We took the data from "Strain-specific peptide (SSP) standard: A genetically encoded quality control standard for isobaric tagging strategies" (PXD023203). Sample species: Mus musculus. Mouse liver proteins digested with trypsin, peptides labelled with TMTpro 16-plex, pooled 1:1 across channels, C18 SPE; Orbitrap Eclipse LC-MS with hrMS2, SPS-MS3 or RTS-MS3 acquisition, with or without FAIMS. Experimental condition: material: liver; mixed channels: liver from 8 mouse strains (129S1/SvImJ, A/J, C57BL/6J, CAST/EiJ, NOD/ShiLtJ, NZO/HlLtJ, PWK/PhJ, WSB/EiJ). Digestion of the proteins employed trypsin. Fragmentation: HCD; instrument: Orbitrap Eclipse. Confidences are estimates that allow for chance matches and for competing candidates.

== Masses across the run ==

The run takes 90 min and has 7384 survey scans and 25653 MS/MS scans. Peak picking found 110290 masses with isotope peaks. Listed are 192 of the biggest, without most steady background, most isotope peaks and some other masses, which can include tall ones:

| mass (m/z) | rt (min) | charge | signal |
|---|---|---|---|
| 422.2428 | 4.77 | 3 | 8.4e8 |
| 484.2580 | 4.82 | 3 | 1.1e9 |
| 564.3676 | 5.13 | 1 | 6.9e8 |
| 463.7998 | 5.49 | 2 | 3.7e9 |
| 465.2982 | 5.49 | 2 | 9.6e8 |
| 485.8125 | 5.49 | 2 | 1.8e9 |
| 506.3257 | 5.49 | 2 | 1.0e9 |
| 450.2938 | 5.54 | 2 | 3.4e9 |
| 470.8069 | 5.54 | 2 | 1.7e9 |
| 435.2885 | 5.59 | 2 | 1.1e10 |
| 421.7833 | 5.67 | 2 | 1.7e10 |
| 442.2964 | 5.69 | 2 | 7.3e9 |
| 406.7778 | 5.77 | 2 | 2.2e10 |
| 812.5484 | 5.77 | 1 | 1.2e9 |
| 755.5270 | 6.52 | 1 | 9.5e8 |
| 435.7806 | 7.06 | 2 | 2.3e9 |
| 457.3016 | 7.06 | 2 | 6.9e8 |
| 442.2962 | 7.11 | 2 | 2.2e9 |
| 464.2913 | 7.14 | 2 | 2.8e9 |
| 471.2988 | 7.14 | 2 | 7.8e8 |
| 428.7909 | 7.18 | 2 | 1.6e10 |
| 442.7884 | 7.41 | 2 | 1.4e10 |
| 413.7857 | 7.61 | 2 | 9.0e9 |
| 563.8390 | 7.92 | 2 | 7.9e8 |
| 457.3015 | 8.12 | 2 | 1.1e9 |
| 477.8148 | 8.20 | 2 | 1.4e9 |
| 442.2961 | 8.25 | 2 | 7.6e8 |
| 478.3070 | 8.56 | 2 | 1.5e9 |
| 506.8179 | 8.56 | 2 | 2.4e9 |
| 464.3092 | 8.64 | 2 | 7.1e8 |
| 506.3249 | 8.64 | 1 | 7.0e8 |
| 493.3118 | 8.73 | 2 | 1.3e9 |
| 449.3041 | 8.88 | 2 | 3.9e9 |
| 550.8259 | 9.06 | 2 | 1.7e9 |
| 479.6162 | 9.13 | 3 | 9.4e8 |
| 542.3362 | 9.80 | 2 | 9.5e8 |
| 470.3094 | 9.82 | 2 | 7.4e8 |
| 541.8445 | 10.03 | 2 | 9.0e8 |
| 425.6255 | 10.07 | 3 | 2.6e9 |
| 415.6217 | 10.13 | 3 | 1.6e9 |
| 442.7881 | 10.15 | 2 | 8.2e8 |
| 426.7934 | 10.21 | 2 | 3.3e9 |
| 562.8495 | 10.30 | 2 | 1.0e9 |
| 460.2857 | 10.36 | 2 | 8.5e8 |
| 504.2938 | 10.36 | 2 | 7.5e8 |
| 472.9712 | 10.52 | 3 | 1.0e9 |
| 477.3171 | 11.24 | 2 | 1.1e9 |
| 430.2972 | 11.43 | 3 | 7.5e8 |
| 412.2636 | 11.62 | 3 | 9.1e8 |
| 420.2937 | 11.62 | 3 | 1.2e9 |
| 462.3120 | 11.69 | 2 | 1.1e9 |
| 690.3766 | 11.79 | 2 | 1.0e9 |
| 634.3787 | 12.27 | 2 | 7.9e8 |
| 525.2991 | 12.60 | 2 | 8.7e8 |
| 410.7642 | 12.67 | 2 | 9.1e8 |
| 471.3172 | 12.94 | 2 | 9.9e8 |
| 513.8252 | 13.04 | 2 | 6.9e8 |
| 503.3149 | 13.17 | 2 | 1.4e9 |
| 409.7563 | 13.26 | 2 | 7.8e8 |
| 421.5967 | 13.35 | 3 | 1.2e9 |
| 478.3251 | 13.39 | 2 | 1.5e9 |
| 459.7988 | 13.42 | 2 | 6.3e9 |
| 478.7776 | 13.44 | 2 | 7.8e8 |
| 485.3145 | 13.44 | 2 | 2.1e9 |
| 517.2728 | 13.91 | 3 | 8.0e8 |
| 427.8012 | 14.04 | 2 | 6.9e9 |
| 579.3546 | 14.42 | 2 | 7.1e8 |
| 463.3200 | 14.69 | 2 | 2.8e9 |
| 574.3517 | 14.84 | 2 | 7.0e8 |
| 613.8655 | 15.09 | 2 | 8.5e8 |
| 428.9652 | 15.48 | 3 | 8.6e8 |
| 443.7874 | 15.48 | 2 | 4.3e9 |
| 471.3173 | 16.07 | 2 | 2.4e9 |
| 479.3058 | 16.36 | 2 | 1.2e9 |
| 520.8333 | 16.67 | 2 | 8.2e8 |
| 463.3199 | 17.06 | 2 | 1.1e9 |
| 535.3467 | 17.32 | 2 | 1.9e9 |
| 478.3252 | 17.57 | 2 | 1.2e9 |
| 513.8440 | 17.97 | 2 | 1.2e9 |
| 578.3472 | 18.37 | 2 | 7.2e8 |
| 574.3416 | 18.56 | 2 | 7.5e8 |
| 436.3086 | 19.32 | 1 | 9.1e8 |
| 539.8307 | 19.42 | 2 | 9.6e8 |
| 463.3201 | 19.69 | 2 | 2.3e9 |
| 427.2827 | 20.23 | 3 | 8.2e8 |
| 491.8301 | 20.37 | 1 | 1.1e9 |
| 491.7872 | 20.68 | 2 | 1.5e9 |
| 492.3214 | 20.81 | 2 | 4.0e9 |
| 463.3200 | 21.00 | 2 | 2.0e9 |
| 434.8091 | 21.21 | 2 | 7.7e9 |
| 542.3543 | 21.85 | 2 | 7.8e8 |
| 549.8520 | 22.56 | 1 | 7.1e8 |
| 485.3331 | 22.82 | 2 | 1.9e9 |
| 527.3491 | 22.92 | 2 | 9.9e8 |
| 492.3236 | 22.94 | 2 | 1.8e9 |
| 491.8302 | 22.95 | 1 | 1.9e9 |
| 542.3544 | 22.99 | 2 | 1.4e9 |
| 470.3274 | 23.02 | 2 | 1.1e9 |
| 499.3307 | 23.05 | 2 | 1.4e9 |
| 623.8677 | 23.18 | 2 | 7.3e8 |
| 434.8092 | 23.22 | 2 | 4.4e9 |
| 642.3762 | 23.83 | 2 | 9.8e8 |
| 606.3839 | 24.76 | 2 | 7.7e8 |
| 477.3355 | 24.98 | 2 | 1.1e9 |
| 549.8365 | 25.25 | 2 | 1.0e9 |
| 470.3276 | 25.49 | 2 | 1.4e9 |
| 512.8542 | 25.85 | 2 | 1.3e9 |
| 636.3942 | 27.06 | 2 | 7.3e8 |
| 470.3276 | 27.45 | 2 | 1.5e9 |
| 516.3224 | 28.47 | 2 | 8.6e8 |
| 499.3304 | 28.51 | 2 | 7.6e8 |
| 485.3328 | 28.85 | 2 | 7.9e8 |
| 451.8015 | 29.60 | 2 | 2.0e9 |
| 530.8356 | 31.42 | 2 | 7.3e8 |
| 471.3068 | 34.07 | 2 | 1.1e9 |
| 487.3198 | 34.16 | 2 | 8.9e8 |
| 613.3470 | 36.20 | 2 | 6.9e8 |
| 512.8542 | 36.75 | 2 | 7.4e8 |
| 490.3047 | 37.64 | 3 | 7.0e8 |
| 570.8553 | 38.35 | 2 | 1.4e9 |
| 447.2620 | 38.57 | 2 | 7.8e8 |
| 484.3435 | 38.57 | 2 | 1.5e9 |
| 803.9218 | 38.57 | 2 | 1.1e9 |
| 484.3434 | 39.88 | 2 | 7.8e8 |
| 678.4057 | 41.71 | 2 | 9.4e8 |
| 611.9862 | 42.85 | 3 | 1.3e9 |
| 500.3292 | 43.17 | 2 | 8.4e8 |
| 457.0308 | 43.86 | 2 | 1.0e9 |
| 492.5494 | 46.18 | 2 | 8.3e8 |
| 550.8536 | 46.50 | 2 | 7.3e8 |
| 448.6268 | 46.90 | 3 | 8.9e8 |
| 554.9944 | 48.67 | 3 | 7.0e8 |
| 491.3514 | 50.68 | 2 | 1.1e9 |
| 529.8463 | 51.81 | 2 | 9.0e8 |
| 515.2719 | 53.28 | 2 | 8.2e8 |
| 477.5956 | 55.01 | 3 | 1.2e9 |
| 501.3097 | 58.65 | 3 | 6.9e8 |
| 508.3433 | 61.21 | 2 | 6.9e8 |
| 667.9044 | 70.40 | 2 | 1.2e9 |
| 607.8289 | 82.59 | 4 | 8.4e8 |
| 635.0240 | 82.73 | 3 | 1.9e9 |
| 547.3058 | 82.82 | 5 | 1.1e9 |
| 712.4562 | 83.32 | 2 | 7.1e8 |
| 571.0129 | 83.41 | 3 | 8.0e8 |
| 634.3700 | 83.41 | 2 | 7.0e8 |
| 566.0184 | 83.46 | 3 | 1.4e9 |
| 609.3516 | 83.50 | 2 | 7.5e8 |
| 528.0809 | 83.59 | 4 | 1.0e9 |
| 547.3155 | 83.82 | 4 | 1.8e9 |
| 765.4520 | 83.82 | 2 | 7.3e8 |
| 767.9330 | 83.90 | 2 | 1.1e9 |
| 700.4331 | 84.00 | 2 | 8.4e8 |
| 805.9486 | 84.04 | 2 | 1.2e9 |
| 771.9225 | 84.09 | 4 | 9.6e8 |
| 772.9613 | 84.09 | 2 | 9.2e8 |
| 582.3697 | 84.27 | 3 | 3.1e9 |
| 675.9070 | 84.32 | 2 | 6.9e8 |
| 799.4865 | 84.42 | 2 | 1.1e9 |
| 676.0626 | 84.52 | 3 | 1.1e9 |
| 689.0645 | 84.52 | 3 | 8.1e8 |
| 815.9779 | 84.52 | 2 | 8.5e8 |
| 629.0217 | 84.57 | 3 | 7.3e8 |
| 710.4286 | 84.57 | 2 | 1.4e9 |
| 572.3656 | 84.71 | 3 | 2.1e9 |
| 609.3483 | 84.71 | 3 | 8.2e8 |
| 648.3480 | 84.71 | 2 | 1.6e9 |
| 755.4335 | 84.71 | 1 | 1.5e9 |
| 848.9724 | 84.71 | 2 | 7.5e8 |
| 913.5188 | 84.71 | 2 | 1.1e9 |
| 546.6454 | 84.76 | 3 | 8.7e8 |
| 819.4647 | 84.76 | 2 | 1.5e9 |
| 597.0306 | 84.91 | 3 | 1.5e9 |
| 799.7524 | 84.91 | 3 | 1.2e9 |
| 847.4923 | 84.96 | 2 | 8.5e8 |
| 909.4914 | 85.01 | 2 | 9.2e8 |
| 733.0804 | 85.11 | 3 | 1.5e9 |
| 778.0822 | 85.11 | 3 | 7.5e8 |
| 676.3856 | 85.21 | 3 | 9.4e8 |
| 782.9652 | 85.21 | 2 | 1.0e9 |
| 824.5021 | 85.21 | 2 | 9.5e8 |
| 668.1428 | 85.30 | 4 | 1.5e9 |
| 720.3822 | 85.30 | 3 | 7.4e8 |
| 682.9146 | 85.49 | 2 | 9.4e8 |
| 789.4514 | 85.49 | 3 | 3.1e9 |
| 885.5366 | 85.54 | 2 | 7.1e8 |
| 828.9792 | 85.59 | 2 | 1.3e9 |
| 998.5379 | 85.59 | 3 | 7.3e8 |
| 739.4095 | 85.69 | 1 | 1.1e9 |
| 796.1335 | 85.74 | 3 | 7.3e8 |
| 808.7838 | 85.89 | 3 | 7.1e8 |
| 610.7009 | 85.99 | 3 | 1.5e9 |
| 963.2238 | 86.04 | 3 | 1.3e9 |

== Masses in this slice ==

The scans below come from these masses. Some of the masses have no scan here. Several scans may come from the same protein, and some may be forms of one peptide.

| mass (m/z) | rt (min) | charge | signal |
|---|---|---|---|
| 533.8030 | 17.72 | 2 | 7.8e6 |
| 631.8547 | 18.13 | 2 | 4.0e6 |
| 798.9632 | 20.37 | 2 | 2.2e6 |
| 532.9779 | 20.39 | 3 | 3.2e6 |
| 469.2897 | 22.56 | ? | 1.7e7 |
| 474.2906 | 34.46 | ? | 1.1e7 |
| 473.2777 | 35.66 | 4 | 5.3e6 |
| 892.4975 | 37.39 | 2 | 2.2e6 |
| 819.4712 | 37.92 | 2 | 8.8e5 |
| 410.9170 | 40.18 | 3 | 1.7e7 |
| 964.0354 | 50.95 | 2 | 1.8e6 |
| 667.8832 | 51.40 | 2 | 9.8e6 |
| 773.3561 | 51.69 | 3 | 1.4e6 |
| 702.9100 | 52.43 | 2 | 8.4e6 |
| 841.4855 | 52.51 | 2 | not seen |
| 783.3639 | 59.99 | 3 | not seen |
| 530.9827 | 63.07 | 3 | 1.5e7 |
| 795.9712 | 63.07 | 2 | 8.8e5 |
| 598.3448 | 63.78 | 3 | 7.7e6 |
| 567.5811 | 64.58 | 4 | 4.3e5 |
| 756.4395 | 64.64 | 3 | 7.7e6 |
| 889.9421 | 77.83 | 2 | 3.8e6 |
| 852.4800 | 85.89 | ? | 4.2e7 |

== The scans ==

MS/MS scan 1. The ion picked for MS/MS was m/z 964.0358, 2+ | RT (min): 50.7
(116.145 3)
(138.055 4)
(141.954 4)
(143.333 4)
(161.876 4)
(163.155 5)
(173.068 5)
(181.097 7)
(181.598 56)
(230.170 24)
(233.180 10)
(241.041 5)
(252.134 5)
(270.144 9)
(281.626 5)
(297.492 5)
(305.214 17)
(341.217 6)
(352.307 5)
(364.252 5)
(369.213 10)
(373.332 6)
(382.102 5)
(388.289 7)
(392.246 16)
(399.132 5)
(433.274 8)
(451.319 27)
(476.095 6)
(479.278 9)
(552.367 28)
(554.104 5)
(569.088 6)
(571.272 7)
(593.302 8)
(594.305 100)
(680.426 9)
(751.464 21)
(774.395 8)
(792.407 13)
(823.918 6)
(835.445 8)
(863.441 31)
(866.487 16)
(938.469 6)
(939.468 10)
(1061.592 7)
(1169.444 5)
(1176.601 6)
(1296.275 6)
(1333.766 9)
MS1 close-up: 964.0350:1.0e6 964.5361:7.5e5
Explained peaks: y1 +K[TMTpro] 451.32, y2 +T 552.37, y3 +Q 680.43, y4 +A 751.46, y5 +D 866.49, y10 1333.77, b1 +[TMTpro]-S 392.25, b2 +S 479.28, b3 +D 594.31, b5 +PT 792.41, b6 +A 863.44, b9 +VVD 1176.60, b5-H2O 774.40, a1 364.25, a6 835.45, internal PTA-H2O 252.13, internal PTA 270.14, internal PTAV 369.21, tag ion 305.21
Candidates, best first:
- [TMTpro]-SSDPTAVVDAQTK[TMTpro] | almost certain, 99%
From: Choline dehydrogenase, mitochondrial (Chdh, Q8BJ64)

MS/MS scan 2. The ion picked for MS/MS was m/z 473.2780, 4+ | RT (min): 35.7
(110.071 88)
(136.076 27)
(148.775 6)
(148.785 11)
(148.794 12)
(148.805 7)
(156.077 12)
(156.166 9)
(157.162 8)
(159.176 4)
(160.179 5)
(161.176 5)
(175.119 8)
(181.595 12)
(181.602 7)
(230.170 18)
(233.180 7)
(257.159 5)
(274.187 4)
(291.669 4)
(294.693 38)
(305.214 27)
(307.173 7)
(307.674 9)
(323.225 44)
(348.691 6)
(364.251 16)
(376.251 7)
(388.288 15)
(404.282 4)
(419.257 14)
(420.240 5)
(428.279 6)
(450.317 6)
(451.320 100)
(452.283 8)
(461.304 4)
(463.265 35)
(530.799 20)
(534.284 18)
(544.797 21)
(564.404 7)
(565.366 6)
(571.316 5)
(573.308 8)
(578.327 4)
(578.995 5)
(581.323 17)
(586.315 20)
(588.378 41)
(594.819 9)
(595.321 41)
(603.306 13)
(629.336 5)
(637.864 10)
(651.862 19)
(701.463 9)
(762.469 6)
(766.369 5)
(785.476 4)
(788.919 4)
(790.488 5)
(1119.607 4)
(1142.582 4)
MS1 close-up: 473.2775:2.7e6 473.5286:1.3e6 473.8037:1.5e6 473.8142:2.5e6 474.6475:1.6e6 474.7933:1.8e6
Explained peaks: y1 +K[TMTpro] 451.32, y2 +H 588.38, y2²⁺ 294.69, y3 +L 701.46, y6²⁺ +EEE 544.80, b8²⁺ 530.80, b9²⁺ +E 595.32, b10²⁺ +L 651.86, y7-H2O²⁺ 571.32, b6-NH3 785.48, b9-H2O²⁺ 586.32, imm. H 110.07, tag ion 305.21
Candidates, best first:
- AK[TMTpro]VGAAEEELHK[TMTpro] | less likely, 35%
- other | more likely than not, 65%
From: Ribosome-binding protein 1 (Rrbp1, Q99PL5), if the peptide is right

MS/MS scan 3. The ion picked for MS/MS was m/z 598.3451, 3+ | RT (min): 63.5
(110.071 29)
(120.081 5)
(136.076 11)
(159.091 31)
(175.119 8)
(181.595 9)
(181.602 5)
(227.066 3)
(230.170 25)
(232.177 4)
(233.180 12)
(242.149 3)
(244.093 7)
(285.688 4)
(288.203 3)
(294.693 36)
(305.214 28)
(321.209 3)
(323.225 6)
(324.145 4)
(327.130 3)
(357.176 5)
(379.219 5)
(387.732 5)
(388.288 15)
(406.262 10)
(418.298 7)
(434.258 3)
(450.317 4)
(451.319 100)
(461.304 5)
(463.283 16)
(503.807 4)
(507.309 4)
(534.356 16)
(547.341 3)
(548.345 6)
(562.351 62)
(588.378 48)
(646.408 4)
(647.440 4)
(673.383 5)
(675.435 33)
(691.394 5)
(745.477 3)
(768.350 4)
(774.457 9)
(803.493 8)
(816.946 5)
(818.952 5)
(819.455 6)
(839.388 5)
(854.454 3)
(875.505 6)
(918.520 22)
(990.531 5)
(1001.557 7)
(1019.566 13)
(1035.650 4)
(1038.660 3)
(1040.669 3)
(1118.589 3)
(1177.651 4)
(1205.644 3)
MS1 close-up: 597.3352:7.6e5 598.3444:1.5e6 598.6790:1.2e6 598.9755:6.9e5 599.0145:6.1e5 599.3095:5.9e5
Explained peaks: y1 +K[TMTpro] 451.32, y2 +H 588.38, y2²⁺ 294.69, y3 +W 774.46, y3²⁺ 387.73, y4 +T 875.51, y5 +D 990.53, y6 +Q 1118.59, b1 +[TMTpro]-T 406.26, b2 +G 463.28, b3 +V 562.35, b4 +I 675.44, b5 +Q 803.49, b6 +D 918.52, b7 +T 1019.57, b8 +W 1205.64, y3-NH3²⁺ 379.22, b7-H2O 1001.56, a3 534.36, a4 647.44, a8 1177.65, internal IQ 242.15, internal QD 244.09, internal WH 324.15, internal IQD 357.18, imm. H 110.07, imm. W 159.09, tag ion 305.21
Candidates, best first:
- [TMTpro]-TGVIQDTWHK[TMTpro] | almost certain, 99%
From: Ribosome-binding protein 1 (Rrbp1, Q99PL5)

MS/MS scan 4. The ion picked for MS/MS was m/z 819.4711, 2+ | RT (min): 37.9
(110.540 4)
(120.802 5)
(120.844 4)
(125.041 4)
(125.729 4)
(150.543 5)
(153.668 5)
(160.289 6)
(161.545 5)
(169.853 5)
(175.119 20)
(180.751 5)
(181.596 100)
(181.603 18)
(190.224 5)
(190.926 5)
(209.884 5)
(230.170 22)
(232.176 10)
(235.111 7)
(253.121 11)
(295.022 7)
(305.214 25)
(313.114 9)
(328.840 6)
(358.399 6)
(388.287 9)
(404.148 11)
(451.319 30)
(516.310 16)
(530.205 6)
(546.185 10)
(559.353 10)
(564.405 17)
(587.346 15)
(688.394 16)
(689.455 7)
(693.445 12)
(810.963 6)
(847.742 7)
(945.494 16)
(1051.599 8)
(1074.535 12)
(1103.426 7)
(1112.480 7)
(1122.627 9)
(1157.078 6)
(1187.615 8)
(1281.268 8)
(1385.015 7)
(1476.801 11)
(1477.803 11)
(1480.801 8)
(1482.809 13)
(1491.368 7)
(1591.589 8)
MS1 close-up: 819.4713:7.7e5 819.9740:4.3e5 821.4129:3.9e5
Explained peaks: y1 +K[TMTpro] 451.32, y2 +L 564.41, y3 +E 693.45, y6 +TQE 1051.60, y7 +A 1122.63, b2 +[TMTpro]-PN 516.31, b3 +A 587.35, b4 +T 688.39, b6 +QE 945.49, b7 +E 1074.54, b8 +L 1187.62, a3 559.35, p-NH3²⁺ 810.96, tag ion 305.21
Candidates, best first:
- [TMTpro]-PNATQEELK[TMTpro] | almost certain, 99%
From: DnaJ homolog subfamily A member 1 (Dnaja1, P63037)

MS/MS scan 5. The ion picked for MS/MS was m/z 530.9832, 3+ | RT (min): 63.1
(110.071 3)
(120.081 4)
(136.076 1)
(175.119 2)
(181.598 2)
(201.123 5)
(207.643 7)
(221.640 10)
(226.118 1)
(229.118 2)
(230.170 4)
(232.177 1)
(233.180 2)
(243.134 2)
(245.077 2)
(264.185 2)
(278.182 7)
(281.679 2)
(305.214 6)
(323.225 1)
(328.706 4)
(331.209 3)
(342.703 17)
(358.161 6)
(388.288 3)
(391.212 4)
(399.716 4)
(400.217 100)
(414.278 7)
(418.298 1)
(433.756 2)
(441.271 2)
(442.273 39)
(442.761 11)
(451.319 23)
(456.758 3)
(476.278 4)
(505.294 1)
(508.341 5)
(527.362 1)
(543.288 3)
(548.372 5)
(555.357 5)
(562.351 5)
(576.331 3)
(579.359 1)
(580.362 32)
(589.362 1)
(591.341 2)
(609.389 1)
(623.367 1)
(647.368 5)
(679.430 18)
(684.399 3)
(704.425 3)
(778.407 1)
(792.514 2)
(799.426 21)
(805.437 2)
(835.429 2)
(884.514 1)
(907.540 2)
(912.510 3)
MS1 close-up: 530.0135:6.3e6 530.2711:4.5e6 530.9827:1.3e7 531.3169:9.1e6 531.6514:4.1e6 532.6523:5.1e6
Explained peaks: y1 +K[TMTpro] 451.32, y2 +E 580.36, y3 +V 679.43, y4 +I 792.51, y5 +D 907.54, b1 +[TMTpro]-H 442.27, b1²⁺ 221.64, b2 +L 555.36, b2²⁺ 278.18, b3 +E 684.40, b3²⁺ 342.70, b4 +D 799.43, b4²⁺ 400.22, b5 +I 912.51, b5²⁺ 456.76, y2-H2O 562.35, y2-H2O²⁺ 281.68, b4-H2O²⁺ 391.21, a1 414.28, a2 527.36, a5 884.51, internal DI-CO 201.12, internal DI 229.12, internal LE 243.13, internal ED 245.08, internal LED 358.16, imm. H 110.07, tag ion 305.21
Candidates, best first:
- [TMTpro]-HLEDIVEK[TMTpro] | almost certain, 99%
From: Ribosome-binding protein 1 (Rrbp1, Q99PL5)

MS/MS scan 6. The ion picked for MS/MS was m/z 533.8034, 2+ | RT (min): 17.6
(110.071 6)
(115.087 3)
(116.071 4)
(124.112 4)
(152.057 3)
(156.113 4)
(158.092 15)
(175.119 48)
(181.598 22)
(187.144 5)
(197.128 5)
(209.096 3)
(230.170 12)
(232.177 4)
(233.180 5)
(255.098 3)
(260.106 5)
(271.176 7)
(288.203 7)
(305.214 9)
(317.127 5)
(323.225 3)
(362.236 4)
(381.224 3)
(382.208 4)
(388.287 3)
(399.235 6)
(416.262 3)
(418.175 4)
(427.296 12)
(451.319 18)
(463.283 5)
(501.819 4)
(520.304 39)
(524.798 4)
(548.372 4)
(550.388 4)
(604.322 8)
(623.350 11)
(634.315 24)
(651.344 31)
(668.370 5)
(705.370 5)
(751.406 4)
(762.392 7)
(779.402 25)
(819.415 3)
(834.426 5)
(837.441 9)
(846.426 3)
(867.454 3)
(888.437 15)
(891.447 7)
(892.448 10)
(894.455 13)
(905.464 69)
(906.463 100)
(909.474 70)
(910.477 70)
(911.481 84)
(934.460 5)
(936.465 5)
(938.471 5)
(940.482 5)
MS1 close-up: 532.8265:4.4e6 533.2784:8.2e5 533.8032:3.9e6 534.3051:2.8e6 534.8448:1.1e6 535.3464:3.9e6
Explained peaks: y1 +R 175.12, y2 +I 288.20, y3 +Q 416.26, y5 +GM 604.32, y6 +T 705.37, b1 +[TMTpro]-G 362.24, b2 +T 463.28, b3 +G 520.30, b4 +M 651.34, b5 +Q 779.40, y1-NH3 158.09, y2-NH3 271.18, y3-NH3 399.24, a4 623.35, a5 751.41, p-H2O²⁺ 524.80, internal GMQ 317.13, internal TGMQ 418.18, tag ion 305.21
Candidates, best first:
- [TMTpro]-GTGMQIR | almost certain, 99%
From: DnaJ homolog subfamily A member 1 (Dnaja1, P63037)

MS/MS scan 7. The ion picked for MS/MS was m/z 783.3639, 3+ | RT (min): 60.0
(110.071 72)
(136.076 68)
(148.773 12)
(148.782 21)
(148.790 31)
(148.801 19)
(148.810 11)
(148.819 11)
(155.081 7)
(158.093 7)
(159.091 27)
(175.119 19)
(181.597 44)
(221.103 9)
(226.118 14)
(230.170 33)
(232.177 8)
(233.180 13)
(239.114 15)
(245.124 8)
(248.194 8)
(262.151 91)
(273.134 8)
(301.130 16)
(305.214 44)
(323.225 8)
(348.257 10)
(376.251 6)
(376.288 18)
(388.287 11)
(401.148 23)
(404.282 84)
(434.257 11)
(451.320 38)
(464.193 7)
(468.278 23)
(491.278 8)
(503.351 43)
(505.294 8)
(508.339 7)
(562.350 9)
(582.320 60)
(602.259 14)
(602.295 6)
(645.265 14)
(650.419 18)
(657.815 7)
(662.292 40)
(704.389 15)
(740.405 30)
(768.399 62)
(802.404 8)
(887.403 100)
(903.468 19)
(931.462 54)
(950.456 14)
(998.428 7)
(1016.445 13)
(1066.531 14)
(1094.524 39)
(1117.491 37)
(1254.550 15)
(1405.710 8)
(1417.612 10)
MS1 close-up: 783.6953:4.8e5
Explained peaks: y1 +R 175.12, y2 +S 262.15, y6 662.29, y8 +PQ 887.40, y9 +E 1016.45, y10 +T 1117.49, y11 +H 1254.55, y12 +Y 1417.61, b1 +[TMTpro]-Y 468.28, b2 +N 582.32, b3 +W 768.40, b4 +Y 931.46, b5 +Y 1094.52, y1-NH3 158.09, y2-NH3 245.12, y6-NH3 645.27, y9-H2O 998.43, b7-H2O²⁺ 657.82, a3 740.41, a4 903.47, a5 1066.53, internal PG 155.08, internal HT-H2O 221.10, internal PQ 226.12, internal HT 239.11, internal NW-CO 273.13, internal NW 301.13, internal PGMD 401.15, internal NWY 464.19, imm. H 110.07, imm. Y 136.08, imm. W 159.09, tag ion 305.21
Candidates, best first:
- [TMTpro]-YNWYYHTEPQPGMDSR | almost certain, 99%
From: Choline dehydrogenase, mitochondrial (Chdh, Q8BJ64)

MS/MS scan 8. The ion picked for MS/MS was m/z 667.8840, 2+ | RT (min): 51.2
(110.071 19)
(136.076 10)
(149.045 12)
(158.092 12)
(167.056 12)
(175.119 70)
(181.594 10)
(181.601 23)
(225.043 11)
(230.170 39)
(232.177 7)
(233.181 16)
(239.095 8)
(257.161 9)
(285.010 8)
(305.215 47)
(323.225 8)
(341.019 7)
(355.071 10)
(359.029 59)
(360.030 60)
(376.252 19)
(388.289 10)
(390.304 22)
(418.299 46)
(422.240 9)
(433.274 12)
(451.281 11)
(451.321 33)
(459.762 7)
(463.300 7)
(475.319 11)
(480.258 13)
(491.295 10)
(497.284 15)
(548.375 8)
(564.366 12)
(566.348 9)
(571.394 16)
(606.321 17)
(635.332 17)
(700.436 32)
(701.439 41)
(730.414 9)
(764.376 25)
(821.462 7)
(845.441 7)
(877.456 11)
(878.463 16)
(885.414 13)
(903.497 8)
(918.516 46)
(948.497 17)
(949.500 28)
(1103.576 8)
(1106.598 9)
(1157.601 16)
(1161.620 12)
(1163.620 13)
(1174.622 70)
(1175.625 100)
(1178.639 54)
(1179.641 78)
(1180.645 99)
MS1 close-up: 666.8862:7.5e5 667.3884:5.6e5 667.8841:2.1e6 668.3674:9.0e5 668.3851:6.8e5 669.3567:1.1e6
Explained peaks: y1 +R 175.12, y5 571.39, y6 +E 700.44, b1 +[TMTpro]-Q 433.27, b3 +SD 635.33, b4 +E 764.38, b5 +L 877.46, b6 +A 948.50, y1-NH3 158.09, y2-NH3 257.16, tag ion 305.22
Candidates, best first:
- [TMTpro]-QSDELALVR | highly likely, 90%
From: Ribosome-binding protein 1 (Rrbp1, Q99PL5)

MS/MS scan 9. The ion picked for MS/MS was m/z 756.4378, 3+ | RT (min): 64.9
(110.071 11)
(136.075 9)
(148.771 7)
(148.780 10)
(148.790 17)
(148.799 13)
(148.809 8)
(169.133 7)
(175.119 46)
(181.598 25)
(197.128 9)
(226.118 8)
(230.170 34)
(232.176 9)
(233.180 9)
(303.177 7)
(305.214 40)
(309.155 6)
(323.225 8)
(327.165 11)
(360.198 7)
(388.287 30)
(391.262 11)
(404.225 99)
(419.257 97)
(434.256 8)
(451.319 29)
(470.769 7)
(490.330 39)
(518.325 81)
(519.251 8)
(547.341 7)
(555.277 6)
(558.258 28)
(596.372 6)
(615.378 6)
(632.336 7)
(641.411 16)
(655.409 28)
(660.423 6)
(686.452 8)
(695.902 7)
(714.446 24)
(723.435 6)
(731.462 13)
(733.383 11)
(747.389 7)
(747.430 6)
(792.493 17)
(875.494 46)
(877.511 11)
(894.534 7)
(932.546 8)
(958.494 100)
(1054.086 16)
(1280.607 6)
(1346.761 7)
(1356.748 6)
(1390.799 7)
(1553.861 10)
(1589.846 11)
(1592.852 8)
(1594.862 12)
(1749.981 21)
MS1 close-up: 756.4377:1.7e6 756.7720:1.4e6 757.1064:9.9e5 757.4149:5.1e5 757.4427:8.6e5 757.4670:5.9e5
Explained peaks: y1 +R 175.12, y2 +Q 303.18, y3 +T 404.23, y4 +D 519.25, y5 +L 632.34, y6 +T 733.38, y8 +PQ 958.49, y9 +K[TMTpro] 1390.80, y9²⁺ 695.90, y10 +Y 1553.86, y12 +PV 1749.98, y12²⁺ 875.49, b1 +[TMTpro]-N 419.26, b2 +V 518.33, b3 +P 615.38, b4 +V 714.45, b5 +Y 877.51, b6²⁺ +K[TMTpro] 655.41, b11²⁺ 932.55, a1 391.26, a2 490.33, a4 686.45, internal VP-CO 169.13, internal VP 197.13, internal PQ 226.12, internal PQT-H2O 309.16, internal PQT 327.17, internal PQTLD 555.28, internal YK[TMTpro] 596.37, internal PVYK[TMTpro] 792.49, imm. Y 136.08, tag ion 305.21
Candidates, best first:
- [TMTpro]-NVPVYK[TMTpro]PQTLDTQR | almost certain, 99%
From: Choline dehydrogenase, mitochondrial (Chdh, Q8BJ64)

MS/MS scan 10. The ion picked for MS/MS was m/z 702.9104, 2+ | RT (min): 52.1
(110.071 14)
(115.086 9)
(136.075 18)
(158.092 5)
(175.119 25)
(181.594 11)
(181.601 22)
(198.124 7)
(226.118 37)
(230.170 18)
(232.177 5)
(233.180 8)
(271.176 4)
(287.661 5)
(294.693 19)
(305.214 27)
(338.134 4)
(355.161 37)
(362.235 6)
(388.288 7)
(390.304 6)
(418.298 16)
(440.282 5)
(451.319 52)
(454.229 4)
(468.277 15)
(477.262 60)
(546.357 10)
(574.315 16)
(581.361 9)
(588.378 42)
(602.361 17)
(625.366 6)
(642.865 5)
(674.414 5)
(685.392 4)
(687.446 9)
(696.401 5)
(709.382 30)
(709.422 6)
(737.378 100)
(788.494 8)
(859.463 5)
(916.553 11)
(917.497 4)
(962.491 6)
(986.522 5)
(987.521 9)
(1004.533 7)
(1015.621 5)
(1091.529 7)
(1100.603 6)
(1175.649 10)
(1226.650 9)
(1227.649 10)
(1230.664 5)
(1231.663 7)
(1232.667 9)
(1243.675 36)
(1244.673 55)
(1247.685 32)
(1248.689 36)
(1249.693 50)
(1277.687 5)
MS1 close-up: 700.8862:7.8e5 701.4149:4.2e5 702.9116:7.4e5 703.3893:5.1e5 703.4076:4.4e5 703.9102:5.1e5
Explained peaks: y1 +R 175.12, y5 602.36, y7 +QE 859.46, y8 +Q 987.52, b1 +[TMTpro]-L 418.30, b2 +Q 546.36, b3 +Q 674.41, b5 +EN 917.50, b6 +S 1004.53, y1-NH3 158.09, y2-NH3 271.18, b6-H2O 986.52, a1 390.30, tag ion 305.21
Candidates, best first:
- [TMTpro]-LQQENSILR | highly likely, 90%
From: Ribosome-binding protein 1 (Rrbp1, Q99PL5)
Apparently also in the isolation window: [TMTpro]-GDPYPQEVGATVHK[TMTpro] [z=3] - y1 451.32, b2 477.26, b3 574.32, y2 588.38, y3 687.45, b4 737.38, y4 788.49, y6 916.55, b6 962.49, y7 1015.62, b7 1091.53

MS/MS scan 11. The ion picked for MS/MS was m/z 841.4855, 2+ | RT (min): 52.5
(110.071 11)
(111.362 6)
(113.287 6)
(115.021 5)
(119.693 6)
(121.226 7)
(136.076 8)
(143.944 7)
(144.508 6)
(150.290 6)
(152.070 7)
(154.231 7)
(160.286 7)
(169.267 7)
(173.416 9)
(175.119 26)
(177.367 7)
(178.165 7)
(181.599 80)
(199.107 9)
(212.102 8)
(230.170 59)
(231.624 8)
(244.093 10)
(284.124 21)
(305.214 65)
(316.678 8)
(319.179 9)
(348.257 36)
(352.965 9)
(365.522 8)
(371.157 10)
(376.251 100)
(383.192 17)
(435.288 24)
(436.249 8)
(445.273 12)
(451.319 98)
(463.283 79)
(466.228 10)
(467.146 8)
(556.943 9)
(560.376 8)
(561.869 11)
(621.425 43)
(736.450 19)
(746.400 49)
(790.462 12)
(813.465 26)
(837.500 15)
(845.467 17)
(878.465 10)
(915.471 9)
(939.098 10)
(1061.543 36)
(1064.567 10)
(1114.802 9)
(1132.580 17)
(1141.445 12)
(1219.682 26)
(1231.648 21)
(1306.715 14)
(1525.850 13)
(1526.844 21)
Explained peaks: y1 +K[TMTpro] 451.32, y3 +AV 621.43, y4 +D 736.45, y5 +T 837.50, y9 1219.68, y10 +S 1306.72, b1 +[TMTpro]-A 376.25, b2 +S 463.28, b5 +PGE 746.40, b6 +V 845.47, b8 +TD 1061.54, b9 +A 1132.58, b10 +V 1231.65, b2-H2O 445.27, a1 348.26, a2 435.29, internal PGE 284.12, internal SPGE 371.16, internal PGEV 383.19, tag ion 305.21
Candidates, best first:
- [TMTpro]-ASPGEVTDAVK[TMTpro] | almost certain, 99%
From: 1,5-anhydro-D-fructose reductase (Akr1e2, Q9DCT1)

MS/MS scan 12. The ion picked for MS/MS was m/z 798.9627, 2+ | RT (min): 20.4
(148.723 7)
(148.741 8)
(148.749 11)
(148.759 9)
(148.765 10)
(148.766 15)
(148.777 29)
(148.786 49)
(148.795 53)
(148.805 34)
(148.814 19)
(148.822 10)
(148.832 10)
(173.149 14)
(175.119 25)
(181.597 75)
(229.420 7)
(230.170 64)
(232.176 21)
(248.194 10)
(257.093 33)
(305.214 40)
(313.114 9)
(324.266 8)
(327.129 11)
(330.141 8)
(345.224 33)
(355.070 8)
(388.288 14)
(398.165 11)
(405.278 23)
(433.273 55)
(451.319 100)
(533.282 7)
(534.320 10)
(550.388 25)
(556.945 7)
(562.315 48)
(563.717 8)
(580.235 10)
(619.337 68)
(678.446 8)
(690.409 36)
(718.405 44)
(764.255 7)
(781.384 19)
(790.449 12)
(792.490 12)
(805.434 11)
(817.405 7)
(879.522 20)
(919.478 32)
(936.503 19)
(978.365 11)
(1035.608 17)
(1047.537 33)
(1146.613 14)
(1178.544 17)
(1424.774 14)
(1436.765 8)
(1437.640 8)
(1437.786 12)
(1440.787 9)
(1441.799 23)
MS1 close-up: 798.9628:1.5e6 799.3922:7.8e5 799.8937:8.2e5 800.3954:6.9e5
Explained peaks: y1 +K[TMTpro] 451.32, y2 +V 550.39, y3 +Q 678.45, y4 +N 792.49, y5 +S 879.52, y7 +GV 1035.61, b1 +[TMTpro]-Q 433.27, b2 +E 562.32, b3 +G 619.34, b4 +V 718.41, b5 +S 805.43, b6 +N 919.48, b7 +Q 1047.54, b8 +V 1146.61, a1 405.28, a2 534.32, a4 690.41, p-NH3²⁺ 790.45, internal SNQ 330.14, tag ion 305.21
Candidates, best first:
- [TMTpro]-QEGVSNQVK[TMTpro] | almost certain, 99%
From: Ribosome-binding protein 1 (Rrbp1, Q99PL5)

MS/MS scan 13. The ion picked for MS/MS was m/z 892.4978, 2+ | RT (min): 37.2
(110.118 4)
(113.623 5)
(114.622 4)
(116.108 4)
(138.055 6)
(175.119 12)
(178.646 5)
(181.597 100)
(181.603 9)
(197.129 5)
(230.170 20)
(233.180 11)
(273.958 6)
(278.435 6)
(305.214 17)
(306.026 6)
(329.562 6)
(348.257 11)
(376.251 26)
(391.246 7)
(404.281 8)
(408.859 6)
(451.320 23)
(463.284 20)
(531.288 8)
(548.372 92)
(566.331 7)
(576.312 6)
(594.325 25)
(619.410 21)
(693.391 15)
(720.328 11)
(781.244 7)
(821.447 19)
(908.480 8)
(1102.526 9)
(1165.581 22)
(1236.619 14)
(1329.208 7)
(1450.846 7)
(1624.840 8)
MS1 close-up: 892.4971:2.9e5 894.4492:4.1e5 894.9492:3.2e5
Explained peaks: y1 +K[TMTpro] 451.32, y2 +P 548.37, y3 +A 619.41, b1 +[TMTpro]-A 376.25, b2 +S 463.28, b3 +M 594.33, b4 +V 693.39, b5 +Q 821.45, b6 +S 908.48, b8 +QE 1165.58, b9 +A 1236.62, b3-H2O 576.31, a1 348.26, a3 566.33, tag ion 305.21
Candidates, best first:
- [TMTpro]-ASMVQSQEAPK[TMTpro] | almost certain, 99%
From: Ribosome-binding protein 1 (Rrbp1, Q99PL5)

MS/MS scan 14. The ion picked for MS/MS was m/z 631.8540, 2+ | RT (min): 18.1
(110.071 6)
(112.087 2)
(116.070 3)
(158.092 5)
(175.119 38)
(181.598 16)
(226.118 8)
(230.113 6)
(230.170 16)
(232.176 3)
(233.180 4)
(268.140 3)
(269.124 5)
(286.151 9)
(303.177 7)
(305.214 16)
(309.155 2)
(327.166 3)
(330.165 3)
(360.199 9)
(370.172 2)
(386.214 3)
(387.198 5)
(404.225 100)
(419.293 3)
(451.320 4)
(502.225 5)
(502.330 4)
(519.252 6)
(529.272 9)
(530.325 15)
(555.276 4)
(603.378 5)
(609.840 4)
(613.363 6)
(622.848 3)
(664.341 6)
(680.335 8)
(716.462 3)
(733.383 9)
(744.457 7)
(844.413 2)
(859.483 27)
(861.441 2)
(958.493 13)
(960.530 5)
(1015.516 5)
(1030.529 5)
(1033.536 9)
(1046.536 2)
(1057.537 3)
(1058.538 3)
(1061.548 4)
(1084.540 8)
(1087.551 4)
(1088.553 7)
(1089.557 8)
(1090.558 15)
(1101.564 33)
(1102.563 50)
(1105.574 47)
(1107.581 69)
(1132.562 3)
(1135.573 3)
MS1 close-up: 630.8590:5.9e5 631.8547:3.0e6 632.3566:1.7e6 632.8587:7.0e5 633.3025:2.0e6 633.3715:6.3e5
Relative to scan 9, this peptide measures about 1004.60 Da lighter. The peaks in common include that scan's y1, y2, y3, y4 and y6.
Explained peaks: y1 +R 175.12, y2 +Q 303.18, y3 +T 404.23, y4 +D 519.25, y6 +TL 733.38, y7 +Q 861.44, b2 +[TMTpro]-PQ 530.33, b4 +TL 744.46, b5 +D 859.48, b6 +T 960.53, y1-NH3 158.09, y2-NH3 286.15, y3-H2O 386.21, y3-NH3 387.20, y4-NH3 502.23, y7-NH3 844.41, b3-H2O 613.36, a2 502.33, a3 603.38, a4 716.46, p-H2O²⁺ 622.85, internal TLD 330.17, imm. R-NH3 112.09, tag ion 305.21
Candidates, best first:
- [TMTpro]-PQTLDTQR | almost certain, 99%
From: Choline dehydrogenase, mitochondrial (Chdh, Q8BJ64)

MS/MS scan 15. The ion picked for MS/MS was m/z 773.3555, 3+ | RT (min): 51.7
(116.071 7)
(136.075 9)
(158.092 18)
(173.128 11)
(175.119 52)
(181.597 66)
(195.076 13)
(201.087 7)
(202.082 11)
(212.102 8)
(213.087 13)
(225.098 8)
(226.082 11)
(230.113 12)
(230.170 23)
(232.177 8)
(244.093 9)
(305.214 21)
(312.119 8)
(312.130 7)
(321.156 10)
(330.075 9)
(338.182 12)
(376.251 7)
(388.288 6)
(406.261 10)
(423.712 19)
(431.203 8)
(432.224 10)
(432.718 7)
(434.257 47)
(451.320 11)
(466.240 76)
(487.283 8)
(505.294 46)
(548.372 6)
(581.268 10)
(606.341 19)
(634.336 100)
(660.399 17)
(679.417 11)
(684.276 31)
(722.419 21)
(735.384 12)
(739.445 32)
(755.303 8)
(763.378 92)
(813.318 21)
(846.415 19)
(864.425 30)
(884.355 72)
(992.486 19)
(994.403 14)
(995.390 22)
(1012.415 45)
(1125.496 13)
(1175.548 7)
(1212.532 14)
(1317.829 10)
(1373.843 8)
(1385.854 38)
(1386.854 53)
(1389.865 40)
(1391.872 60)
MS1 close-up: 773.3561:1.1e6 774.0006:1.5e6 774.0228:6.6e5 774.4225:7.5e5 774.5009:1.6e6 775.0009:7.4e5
Explained peaks: y1 +R 175.12, y2 +Y 338.18, y3 +Q 466.24, y4 +D 581.27, y5 +C 684.28, y6 +E 813.32, y7 +A 884.36, y8 +Q 1012.42, y9 +L 1125.50, y10 +S 1212.53, b1 +[TMTpro]-E 434.26, b2 +A 505.29, b3 +E 634.34, b4 +E 763.38, b5 +T 864.43, b6 +Q 992.49, y1-NH3 158.09, y2-NH3 321.16, y8-H2O 994.40, y8-NH3 995.39, b2-H2O 487.28, b5-H2O 846.42, b8-H2O 1175.55, a1 406.26, a3 606.34, a4 735.38, internal AE 201.09, internal NS 202.08, internal TQ-H2O 212.10, internal TQ 230.11, internal DQ 244.09, imm. Y 136.08, tag ion 305.21
Candidates, best first:
- [TMTpro]-EAEETQNSLQAECDQYR | almost certain, 99%
From: Ribosome-binding protein 1 (Rrbp1, Q99PL5)

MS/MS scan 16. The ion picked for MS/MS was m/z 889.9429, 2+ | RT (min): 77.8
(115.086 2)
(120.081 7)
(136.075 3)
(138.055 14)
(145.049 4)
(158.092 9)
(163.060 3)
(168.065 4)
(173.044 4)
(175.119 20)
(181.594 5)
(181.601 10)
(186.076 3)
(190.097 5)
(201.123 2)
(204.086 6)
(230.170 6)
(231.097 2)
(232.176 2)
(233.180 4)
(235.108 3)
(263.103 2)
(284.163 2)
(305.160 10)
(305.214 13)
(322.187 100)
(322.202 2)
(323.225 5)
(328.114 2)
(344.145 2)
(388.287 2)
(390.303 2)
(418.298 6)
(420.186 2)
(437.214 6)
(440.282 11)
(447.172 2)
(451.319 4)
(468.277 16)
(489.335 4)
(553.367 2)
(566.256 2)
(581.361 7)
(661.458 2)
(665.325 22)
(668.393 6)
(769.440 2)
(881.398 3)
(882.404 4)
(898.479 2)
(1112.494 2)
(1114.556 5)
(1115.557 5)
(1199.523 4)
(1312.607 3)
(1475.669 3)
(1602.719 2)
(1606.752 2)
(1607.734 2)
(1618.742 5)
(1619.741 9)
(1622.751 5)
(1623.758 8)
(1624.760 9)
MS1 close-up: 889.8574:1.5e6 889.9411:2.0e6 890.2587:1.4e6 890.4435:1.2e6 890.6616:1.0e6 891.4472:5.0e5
Explained peaks: y1 +R 175.12, y2 +F 322.19, y3 +D 437.21, y4 +E 566.26, y5 +V 665.33, y7 +TD 881.40, b1 +[TMTpro]-Y 468.28, b2 +L 581.36, b3 +S 668.39, b4 +T 769.44, b5 +E 898.48, b7 +TD 1114.56, y1-NH3 158.09, y2-NH3 305.16, y3-NH3 420.19, a1 440.28, a2 553.37, internal LS 201.12, internal TE 231.10, internal DF-CO 235.11, internal DF 263.10, internal DVE 344.15, internal TETD 447.17, imm. F 120.08, imm. Y 136.08, tag ion 305.21, y7+i 882.40, b7+i 1115.56
Candidates, best first:
- [TMTpro]-YLSTETDVEDFR | almost certain, 99%
From: Choline dehydrogenase, mitochondrial (Chdh, Q8BJ64)

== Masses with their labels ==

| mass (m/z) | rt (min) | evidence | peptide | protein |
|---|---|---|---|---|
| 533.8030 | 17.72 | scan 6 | [TMTpro]-GTGMQIR | Dnaja1 |
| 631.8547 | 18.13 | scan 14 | [TMTpro]-PQTLDTQR | Chdh |
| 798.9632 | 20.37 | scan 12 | [TMTpro]-QEGVSNQVK[TMTpro] | Rrbp1 |
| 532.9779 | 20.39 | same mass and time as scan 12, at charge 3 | [TMTpro]-QEGVSNQVK[TMTpro] | Rrbp1 |
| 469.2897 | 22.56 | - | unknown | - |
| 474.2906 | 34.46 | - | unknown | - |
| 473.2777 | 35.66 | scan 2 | AK[TMTpro]VGAAEEELHK[TMTpro] (only a guess) | Rrbp1, if the peptide is right |
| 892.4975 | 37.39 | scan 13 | [TMTpro]-ASMVQSQEAPK[TMTpro] | Rrbp1 |
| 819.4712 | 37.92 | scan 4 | [TMTpro]-PNATQEELK[TMTpro] | Dnaja1 |
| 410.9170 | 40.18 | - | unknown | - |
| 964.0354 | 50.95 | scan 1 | [TMTpro]-SSDPTAVVDAQTK[TMTpro] | Chdh |
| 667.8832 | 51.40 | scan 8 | [TMTpro]-QSDELALVR | Rrbp1 |
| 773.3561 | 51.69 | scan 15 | [TMTpro]-EAEETQNSLQAECDQYR | Rrbp1 |
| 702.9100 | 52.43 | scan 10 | [TMTpro]-LQQENSILR | Rrbp1 |
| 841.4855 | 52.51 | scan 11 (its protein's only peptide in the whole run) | [TMTpro]-ASPGEVTDAVK[TMTpro] | Akr1e2 (rests on one peptide) |
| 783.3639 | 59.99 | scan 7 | [TMTpro]-YNWYYHTEPQPGMDSR | Chdh |
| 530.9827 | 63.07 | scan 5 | [TMTpro]-HLEDIVEK[TMTpro] | Rrbp1 |
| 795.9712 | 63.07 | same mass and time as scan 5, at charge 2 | [TMTpro]-HLEDIVEK[TMTpro] | Rrbp1 |
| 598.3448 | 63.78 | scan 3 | [TMTpro]-TGVIQDTWHK[TMTpro] | Rrbp1 |
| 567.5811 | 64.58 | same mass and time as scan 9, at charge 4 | [TMTpro]-NVPVYK[TMTpro]PQTLDTQR | Chdh |
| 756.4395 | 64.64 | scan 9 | [TMTpro]-NVPVYK[TMTpro]PQTLDTQR | Chdh |
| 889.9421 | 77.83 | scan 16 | [TMTpro]-YLSTETDVEDFR | Chdh |
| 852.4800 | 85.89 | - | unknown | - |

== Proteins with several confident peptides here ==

- Scans 1, 7, 9, 14 and 16: 5 peptides of Choline dehydrogenase, mitochondrial (Chdh, Q8BJ64). These scans cover residues 105-120, 454-465, 523-535 and 583-596 of its 596 residues.
- Scans 3, 5, 8, 10, 12, 13 and 15: 7 peptides of Ribosome-binding protein 1 (Rrbp1, Q99PL5). These scans cover residues 753-761, 813-823, 881-890, 1001-1009, 1315-1331, 1375-1382 and 1446-1454 of its 1605 residues. Scan 2 may belong here too.
- Scans 4 and 6: 2 peptides of DnaJ homolog subfamily A member 1 (Dnaja1, P63037). These scans cover residues 15-23 and 155-161 of its 397 residues.